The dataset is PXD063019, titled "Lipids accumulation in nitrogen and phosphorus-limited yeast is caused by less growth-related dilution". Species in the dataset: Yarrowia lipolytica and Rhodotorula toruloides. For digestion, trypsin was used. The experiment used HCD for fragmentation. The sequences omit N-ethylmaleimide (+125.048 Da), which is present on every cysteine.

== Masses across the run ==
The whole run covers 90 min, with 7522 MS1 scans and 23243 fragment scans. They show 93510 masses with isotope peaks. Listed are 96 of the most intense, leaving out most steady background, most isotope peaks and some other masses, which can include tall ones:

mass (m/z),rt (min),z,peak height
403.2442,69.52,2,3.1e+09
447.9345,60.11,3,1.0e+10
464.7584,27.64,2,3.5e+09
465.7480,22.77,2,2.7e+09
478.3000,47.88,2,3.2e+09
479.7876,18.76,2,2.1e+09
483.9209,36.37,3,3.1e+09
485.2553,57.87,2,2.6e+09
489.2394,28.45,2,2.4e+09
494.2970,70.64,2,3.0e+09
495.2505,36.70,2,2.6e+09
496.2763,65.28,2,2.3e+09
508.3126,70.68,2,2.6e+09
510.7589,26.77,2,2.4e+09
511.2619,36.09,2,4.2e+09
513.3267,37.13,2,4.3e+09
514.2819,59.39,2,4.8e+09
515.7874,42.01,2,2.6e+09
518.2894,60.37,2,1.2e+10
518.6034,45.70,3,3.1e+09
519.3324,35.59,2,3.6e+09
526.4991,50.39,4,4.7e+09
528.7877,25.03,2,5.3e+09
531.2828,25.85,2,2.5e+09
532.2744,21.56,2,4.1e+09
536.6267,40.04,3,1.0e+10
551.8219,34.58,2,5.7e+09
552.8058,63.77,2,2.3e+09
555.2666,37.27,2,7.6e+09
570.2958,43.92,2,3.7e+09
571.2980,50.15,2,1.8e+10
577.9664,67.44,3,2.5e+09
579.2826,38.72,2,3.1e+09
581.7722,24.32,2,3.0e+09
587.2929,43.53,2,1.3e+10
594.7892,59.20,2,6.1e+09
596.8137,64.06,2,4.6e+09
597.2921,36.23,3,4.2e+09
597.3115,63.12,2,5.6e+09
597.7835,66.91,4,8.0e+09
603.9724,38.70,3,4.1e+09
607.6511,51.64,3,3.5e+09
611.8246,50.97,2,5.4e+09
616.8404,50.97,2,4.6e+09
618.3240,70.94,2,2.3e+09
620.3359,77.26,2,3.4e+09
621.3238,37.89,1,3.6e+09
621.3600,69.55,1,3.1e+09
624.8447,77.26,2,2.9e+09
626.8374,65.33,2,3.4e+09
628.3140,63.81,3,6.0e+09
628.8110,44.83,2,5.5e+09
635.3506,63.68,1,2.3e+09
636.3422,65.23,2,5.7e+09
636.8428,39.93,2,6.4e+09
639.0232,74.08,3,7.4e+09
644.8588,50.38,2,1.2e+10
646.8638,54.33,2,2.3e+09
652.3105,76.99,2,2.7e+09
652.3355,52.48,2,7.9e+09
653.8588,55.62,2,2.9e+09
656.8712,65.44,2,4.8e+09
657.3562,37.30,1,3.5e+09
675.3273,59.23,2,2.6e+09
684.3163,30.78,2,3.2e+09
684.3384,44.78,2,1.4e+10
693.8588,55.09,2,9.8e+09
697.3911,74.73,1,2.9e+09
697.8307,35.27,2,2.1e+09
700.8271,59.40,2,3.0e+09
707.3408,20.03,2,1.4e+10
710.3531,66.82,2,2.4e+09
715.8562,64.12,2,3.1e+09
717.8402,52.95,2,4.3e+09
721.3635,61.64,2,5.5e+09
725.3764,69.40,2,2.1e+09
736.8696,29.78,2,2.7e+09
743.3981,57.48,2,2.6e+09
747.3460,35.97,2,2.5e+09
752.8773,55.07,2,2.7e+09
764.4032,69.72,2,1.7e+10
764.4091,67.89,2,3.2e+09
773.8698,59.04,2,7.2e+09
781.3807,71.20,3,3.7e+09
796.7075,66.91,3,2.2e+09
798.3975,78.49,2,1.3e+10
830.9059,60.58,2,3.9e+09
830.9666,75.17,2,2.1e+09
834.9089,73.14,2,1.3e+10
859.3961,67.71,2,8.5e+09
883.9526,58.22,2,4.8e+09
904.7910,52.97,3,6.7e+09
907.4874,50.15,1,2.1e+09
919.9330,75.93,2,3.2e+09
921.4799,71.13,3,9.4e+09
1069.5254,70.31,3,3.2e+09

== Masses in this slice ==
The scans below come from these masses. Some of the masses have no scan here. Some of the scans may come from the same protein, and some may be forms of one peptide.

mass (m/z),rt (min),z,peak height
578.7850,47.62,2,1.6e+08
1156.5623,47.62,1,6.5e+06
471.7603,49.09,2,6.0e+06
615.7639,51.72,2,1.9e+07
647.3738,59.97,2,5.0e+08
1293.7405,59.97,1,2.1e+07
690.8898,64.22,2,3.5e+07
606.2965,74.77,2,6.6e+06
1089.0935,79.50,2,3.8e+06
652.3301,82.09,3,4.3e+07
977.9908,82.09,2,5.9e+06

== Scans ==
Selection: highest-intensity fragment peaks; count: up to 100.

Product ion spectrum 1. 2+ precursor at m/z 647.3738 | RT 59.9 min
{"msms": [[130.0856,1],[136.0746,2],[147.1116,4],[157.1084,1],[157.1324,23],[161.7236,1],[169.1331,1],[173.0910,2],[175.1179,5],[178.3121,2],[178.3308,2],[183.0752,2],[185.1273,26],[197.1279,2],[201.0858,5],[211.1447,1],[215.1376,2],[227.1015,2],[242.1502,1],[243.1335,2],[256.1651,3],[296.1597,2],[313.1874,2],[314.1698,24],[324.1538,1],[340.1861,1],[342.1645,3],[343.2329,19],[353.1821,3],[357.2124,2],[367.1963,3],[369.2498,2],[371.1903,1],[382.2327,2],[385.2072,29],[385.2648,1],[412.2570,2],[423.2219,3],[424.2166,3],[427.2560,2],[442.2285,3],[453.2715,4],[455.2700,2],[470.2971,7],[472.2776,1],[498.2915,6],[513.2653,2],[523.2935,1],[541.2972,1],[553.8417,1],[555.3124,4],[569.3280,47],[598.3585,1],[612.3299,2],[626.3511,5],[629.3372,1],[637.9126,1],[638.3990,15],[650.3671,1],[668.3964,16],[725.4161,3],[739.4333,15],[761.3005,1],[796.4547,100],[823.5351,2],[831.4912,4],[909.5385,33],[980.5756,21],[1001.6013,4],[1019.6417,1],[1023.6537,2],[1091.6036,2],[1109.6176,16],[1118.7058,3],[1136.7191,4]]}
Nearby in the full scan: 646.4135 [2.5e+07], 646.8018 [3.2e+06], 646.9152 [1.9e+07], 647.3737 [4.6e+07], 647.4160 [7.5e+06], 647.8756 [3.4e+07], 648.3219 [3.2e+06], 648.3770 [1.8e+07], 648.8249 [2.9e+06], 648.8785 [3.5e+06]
ID: ALEALGAVPEPVK
Estimated probability: 99%
Could also be: n/a
Protein: Eukaryotic translation initiation factor 3 subunit L (FGENESH: predicted gene_7.194, A0A0K3CG87)
Labelled peaks:
130.0856: y1-17
147.1116: y1
157.1324: a2
169.1331: int(VP-28)
173.0910: int(EA-28)
183.0752: int(EA-18)
185.1273: b2
197.1279: int(VP)
201.0858: int(EA)
215.1376: int(LE-28)
227.1015: int(PE)
242.1502: int(ALG)
243.1335: int(LE)
296.1597: b3-18
313.1874: int(ALGA)
314.1698: b3
324.1538: int(PEP)
343.2329: y3
357.2124: a4
367.1963: b4-18
371.1903: int(EALG)
385.2072: b4
423.2219: int(VPEP)
427.2560: int(LEAL)
455.2700: y9(2+)
470.2971: a5
472.2776: y4
498.2915: b5
555.3124: b6
569.3280: y5
598.3585: a7
626.3511: b7
668.3964: y6
725.4161: b8
739.4333: y7
796.4547: y8
909.5385: y9
980.5756: y10
1091.6036: y11-18
1109.6176: y11

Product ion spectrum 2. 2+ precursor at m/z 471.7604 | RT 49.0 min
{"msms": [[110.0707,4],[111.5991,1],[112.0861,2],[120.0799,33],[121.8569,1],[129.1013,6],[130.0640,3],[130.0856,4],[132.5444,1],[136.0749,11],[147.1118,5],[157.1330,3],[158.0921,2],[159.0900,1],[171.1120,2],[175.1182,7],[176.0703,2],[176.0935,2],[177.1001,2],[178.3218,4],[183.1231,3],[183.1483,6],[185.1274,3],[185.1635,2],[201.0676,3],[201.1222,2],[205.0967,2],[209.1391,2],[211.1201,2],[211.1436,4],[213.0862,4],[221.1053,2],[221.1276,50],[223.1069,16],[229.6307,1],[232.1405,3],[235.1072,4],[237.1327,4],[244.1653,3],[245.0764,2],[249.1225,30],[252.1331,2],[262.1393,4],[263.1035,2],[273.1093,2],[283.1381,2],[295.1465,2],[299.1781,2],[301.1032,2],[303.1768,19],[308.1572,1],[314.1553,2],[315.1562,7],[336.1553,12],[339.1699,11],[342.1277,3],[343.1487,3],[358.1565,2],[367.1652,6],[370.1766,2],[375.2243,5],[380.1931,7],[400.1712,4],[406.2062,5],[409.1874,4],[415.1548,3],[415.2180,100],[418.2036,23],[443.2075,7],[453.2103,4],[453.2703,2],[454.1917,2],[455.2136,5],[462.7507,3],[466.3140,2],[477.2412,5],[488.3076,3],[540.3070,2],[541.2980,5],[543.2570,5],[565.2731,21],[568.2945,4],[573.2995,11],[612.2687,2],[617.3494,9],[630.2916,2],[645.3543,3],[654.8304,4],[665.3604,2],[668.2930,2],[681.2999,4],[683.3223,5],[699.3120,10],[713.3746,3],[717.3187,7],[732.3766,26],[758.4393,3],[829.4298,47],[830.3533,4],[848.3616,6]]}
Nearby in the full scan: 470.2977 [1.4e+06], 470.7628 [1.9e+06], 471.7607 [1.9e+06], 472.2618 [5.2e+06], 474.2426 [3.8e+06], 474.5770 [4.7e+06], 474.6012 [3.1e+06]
ID: LPDELLDK
Estimated probability: 99%
Could also be: n/a
Protein: Eukaryotic translation initiation factor 3 subunit L (FGENESH: predicted gene_7.194, A0A0K3CG87)
Labelled peaks:
129.1013: y1-18
130.0856: y1-17
147.1118: y1
183.1483: a2
211.1436: b2
262.1393: y2
308.1572: b3-18
342.1277: int(PDE)
375.2243: y3
415.2180: y7(2+)
455.2136: b4
462.7507: precursor-18(2+)
488.3076: y4
568.2945: b5
617.3494: y5
683.3223: int(PDELLD)
732.3766: y6
829.4298: y7

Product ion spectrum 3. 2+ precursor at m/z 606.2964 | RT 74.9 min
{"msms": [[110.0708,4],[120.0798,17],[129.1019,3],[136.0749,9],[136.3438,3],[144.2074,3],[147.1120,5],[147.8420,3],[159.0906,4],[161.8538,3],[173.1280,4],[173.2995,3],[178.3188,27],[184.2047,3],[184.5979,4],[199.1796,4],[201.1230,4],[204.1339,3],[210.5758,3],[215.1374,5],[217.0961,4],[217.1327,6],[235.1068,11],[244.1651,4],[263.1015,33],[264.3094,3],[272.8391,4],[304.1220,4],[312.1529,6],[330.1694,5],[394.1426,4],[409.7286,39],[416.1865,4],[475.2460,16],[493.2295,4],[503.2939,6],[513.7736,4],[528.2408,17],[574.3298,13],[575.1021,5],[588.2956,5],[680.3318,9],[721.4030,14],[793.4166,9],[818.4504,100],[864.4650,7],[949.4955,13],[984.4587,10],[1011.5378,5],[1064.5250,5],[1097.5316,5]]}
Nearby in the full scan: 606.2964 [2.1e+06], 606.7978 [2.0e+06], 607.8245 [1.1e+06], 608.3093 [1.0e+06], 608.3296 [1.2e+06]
ID: FDMPFAQLSR
Estimated probability: 99%
Could also be: n/a
Protein: Eukaryotic translation initiation factor 3 subunit L (FGENESH: predicted gene_7.194, A0A0K3CG87)
Labelled peaks:
120.0798: immonium F
173.1280: int(LS-28)
201.1230: int(LS)
235.1068: a2
263.1015: b2
394.1426: b3
409.7286: y7(2+)
475.2460: y8(2+)
503.2939: y4
574.3298: y5
721.4030: y6
818.4504: y7
949.4955: y8
1064.5250: y9

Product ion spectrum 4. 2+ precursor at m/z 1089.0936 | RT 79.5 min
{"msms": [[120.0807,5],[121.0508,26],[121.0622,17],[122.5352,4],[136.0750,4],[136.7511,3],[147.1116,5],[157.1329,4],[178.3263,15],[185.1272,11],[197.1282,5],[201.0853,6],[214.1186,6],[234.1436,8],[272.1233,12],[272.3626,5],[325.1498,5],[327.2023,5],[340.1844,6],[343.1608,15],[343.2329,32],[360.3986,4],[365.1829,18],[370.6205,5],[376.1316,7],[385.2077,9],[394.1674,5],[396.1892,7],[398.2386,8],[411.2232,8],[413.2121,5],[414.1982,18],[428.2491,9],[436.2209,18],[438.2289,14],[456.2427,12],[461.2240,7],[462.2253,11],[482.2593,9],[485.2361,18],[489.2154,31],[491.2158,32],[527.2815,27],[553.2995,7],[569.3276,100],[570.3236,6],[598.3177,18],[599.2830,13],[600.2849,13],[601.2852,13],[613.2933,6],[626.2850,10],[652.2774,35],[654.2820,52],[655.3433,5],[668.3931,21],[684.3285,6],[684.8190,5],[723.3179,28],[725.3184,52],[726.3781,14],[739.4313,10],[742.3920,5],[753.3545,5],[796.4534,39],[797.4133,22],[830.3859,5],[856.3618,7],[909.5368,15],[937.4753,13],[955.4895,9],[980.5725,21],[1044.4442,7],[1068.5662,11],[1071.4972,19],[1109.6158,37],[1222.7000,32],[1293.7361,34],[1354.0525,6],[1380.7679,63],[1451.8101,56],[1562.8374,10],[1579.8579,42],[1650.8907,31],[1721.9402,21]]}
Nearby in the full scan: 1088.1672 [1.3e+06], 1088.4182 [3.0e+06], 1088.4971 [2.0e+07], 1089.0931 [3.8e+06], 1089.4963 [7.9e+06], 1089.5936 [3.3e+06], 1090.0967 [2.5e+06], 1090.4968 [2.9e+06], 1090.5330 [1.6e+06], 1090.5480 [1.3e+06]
Relative to scan 1, this peptide measures about 883.44 Da heavier. Recurring here: scan 1's y3, y5, y6, y7, y8, y9, y10 and y11. Moved by the same mass: that scan's b2 to 1068.5662 (b12 here).
ID: IAEAAAAQASALEALGAVPEPVK
Estimated probability: 99%
Could also be: n/a
Protein: Eukaryotic translation initiation factor 3 subunit L (FGENESH: predicted gene_7.194, A0A0K3CG87)
Labelled peaks:
147.1116: y1
157.1329: a2
185.1272: b2
197.1282: int(VP)
201.0853: int(AE)
214.1186: int(AAA)
272.1233: int(AEA)
343.1608: int(AEAA)
343.2329: y3
385.2077: b4
428.2491: a5
438.2289: b5-18
456.2427: b5
527.2815: b6
569.3276: y5
570.3236: a7
598.3177: b7
668.3931: y6
726.3781: b8
739.4313: y7
796.4534: y8
797.4133: b9
909.5368: y9
937.4753: b11-18
955.4895: b11
980.5725: y10
1068.5662: b12
1109.6158: y11
1222.7000: y12
1293.7361: y13
1380.7679: y14
1451.8101: y15
1562.8374: y16-17
1579.8579: y16
1650.8907: y17
1721.9402: y18

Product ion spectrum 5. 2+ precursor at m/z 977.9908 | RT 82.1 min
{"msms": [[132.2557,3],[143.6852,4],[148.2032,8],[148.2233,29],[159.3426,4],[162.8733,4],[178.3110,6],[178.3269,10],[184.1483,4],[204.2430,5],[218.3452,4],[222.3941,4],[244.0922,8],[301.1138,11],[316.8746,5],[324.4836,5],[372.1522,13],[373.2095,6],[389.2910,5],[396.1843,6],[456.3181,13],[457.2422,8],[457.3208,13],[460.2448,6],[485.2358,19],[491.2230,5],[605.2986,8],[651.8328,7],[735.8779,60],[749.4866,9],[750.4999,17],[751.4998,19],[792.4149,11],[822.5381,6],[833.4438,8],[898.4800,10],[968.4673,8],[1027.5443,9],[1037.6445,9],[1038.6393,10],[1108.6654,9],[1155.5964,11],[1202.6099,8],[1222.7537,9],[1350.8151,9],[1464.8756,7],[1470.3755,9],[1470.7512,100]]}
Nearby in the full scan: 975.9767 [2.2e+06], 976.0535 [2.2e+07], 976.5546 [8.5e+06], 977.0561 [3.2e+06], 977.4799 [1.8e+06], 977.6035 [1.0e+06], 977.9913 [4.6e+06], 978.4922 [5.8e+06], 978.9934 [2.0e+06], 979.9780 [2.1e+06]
ID: GGADALPAFQELFTHGAPR
Estimated probability: 90%
Could also be: n/a
Protein: Eukaryotic translation initiation factor 3 subunit L (FGENESH: predicted gene_7.194, A0A0K3CG87)
Labelled peaks:
244.0922: int(GAD)
301.1138: b4
372.1522: b5
457.2422: a6
485.2358: b6
651.8328: y11(2+)
735.8779: y13(2+)
792.4149: y14(2+)
898.4800: y8
1027.5443: y9
1155.5964: y10
1470.7512: y13

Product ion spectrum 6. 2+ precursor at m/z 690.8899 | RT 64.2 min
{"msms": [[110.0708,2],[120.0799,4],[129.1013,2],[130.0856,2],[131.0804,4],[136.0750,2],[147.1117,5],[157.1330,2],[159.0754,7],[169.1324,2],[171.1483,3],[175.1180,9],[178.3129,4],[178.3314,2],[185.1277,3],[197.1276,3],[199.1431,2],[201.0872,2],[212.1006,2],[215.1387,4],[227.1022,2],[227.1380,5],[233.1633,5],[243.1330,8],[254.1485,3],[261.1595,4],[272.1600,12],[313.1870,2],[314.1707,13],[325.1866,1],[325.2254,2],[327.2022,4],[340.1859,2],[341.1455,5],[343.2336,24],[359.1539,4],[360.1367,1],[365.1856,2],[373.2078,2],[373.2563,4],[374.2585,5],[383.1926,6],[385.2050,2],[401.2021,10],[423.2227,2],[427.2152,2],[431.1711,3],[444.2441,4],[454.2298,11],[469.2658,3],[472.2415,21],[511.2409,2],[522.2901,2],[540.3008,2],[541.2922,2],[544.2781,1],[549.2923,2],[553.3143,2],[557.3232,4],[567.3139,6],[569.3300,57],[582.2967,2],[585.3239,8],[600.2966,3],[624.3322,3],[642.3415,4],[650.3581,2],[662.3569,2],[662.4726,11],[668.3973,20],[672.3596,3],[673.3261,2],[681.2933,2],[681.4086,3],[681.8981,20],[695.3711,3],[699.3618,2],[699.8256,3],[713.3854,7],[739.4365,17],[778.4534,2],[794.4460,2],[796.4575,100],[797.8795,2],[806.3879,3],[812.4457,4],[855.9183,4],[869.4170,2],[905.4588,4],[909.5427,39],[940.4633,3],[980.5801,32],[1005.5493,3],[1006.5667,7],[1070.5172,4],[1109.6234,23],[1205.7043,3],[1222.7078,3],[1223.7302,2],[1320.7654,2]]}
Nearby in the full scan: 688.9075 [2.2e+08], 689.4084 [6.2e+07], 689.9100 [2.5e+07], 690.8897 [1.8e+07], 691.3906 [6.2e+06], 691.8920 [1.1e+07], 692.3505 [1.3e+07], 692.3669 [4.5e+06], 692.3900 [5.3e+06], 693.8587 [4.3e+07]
Against scan 1, this peptide measures about 87.03 Da heavier. The peaks in common include scan 1's y3, y5, y6, y7, y8, y9, y10 and y11. Moved by the same mass: that scan's b2 to 272.1600 (b3 here), b3 to 401.2021 (b4 here), b4 to 472.2415 (b5 here), b5 to 585.3239 (b6 here), b6 to 642.3415 (b7 here).
ID: SALEALGAVPEPVK
Estimated probability: 99%
Could also be: n/a
Protein: Eukaryotic translation initiation factor 3 subunit L (FGENESH: predicted gene_7.194, A0A0K3CG87)
Labelled peaks:
129.1013: y1-18
130.0856: y1-17
131.0804: a2
147.1117: y1
157.1330: int(AL-28)
159.0754: b2
169.1324: int(VP-28)
185.1277: int(AL)
197.1276: int(VP)
201.0872: int(EA)
215.1387: int(LE-28)
227.1022: int(PE)
243.1330: int(LE)
254.1485: b3-18
272.1600: b3
313.1870: int(ALGA)
314.1707: int(ALE)
325.1866: int(GAVP)
325.2254: y3-18
343.2336: y3
373.2078: a4
383.1926: b4-18
385.2050: int(ALEA)
401.2021: b4
423.2227: int(VPEP)
444.2441: a5
454.2298: b5-18
472.2415: b5
567.3139: b6-18
569.3300: y5
585.3239: b6
624.3322: b7-18
642.3415: b7
668.3973: y6
695.3711: b8-18
713.3854: b8
739.4365: y7
778.4534: y8-18
794.4460: b9-18
796.4575: y8
812.4457: b9
909.5427: y9
980.5801: y10
1109.6234: y11
1222.7078: y12

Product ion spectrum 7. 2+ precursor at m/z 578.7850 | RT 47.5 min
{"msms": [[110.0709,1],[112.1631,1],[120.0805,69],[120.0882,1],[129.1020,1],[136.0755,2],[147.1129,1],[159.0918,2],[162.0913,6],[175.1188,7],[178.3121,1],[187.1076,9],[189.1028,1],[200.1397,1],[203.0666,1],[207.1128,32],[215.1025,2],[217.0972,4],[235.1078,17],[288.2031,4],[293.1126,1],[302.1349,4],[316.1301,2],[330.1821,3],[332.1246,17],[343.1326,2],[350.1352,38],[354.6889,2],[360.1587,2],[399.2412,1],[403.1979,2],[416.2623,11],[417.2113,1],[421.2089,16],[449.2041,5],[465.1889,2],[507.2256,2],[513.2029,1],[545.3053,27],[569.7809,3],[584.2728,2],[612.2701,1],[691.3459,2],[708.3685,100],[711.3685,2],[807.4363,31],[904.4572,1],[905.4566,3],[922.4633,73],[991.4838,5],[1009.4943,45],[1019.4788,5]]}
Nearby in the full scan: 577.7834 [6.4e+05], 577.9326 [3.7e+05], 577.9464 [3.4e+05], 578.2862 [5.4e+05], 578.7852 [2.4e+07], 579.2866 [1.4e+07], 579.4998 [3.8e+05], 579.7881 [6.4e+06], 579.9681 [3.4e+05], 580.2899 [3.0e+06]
ID: FSDVYEQLR
Estimated probability: 99%
Could also be: n/a
Protein: Eukaryotic translation initiation factor 3 subunit L (FGENESH: predicted gene_7.194, A0A0K3CG87)
Labelled peaks:
120.0805: immonium F
136.0755: immonium Y
175.1188: y1
187.1076: int(DV-28)
203.0666: int(SD)
207.1128: a2
215.1025: int(DV)
217.0972: b2-18
235.1078: b2
288.2031: y2
293.1126: int(YE)
302.1349: int(SDV)
332.1246: b3-18
350.1352: b3
354.6889: y5(2+)
416.2623: y3
421.2089: a4
449.2041: b4
545.3053: y4
569.7809: precursor-18(2+)
584.2728: a5
612.2701: b5
691.3459: y5-17
708.3685: y5
807.4363: y6
904.4572: y7-18
922.4633: y7
991.4838: y8-18
1009.4943: y8

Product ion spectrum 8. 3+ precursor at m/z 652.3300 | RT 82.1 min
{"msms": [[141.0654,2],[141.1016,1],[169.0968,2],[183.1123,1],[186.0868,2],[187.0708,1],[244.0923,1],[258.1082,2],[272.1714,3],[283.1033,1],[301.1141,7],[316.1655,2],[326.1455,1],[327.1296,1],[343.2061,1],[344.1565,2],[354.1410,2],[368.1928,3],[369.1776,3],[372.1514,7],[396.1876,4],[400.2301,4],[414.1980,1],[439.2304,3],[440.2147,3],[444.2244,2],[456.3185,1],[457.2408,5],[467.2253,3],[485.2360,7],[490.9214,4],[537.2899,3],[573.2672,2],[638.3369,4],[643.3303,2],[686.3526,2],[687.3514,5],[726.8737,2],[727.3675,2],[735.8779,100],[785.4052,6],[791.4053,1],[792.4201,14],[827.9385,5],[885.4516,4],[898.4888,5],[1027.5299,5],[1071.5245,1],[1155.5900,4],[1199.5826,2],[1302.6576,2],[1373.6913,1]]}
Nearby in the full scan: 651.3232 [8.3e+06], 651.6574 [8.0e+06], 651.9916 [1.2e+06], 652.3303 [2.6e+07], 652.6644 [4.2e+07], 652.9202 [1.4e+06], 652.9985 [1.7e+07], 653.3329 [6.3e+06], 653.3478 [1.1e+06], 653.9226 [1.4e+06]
Same neutral mass as scan 5, in a different charge state and at about the same time. The peaks in common include scan 5's b4, b5, b6, y8, y9, y10, y13(2+) and y14(2+).
ID: GGADALPAFQELFTHGAPR
Estimated probability: 99%
Could also be: n/a
Protein: Eukaryotic translation initiation factor 3 subunit L (FGENESH: predicted gene_7.194, A0A0K3CG87)
Labelled peaks:
141.1016: int(PA-28)
169.0968: int(PA)
186.0868: b3
187.0708: int(AD)
244.0923: int(GAD)
258.1082: int(QE)
272.1714: y2
283.1033: b4-18
301.1141: b4
316.1655: int(PAF)
343.2061: y3
344.1565: a5
354.1410: b5-18
372.1514: b5
400.2301: y4
444.2244: int(PAFQ)
457.2408: a6
467.2253: b6-18
485.2360: b6
537.2899: y5
573.2672: int(PAFQE)
638.3369: y6
686.3526: int(PAFQEL)
687.3514: y12(2+)
726.8737: y13-18(2+)
727.3675: y13-17(2+)
735.8779: y13(2+)
785.4052: y7
792.4201: y14(2+)
827.9385: y15(2+)
885.4516: y16(2+)
898.4888: y8
1027.5299: y9
1155.5900: y10
1302.6576: y11
1373.6913: y12

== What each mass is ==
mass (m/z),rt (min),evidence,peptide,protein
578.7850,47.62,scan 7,FSDVYEQLR,Eukaryotic translation initiation factor 3 subunit L (A0A0K3CG87)
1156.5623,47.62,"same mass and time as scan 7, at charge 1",FSDVYEQLR,Eukaryotic translation initiation factor 3 subunit L (A0A0K3CG87)
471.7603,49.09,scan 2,LPDELLDK,Eukaryotic translation initiation factor 3 subunit L (A0A0K3CG87)
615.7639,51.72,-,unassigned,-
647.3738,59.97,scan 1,ALEALGAVPEPVK,Eukaryotic translation initiation factor 3 subunit L (A0A0K3CG87)
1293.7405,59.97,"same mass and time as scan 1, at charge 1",ALEALGAVPEPVK,Eukaryotic translation initiation factor 3 subunit L (A0A0K3CG87)
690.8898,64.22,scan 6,SALEALGAVPEPVK,Eukaryotic translation initiation factor 3 subunit L (A0A0K3CG87)
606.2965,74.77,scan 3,FDMPFAQLSR,Eukaryotic translation initiation factor 3 subunit L (A0A0K3CG87)
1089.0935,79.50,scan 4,IAEAAAAQASALEALGAVPEPVK,Eukaryotic translation initiation factor 3 subunit L (A0A0K3CG87)
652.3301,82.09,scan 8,GGADALPAFQELFTHGAPR,Eukaryotic translation initiation factor 3 subunit L (A0A0K3CG87)
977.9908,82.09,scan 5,GGADALPAFQELFTHGAPR,Eukaryotic translation initiation factor 3 subunit L (A0A0K3CG87)

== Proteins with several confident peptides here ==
- Scans 1, 2, 3, 4, 5, 6, 7 and 8: 7 peptides of Eukaryotic translation initiation factor 3 subunit L (FGENESH: predicted gene_7.194, A0A0K3CG87). These scans cover residues 40-62, 391-409, 546-554, 1143-1150 and 1329-1338 of its 2115 residues.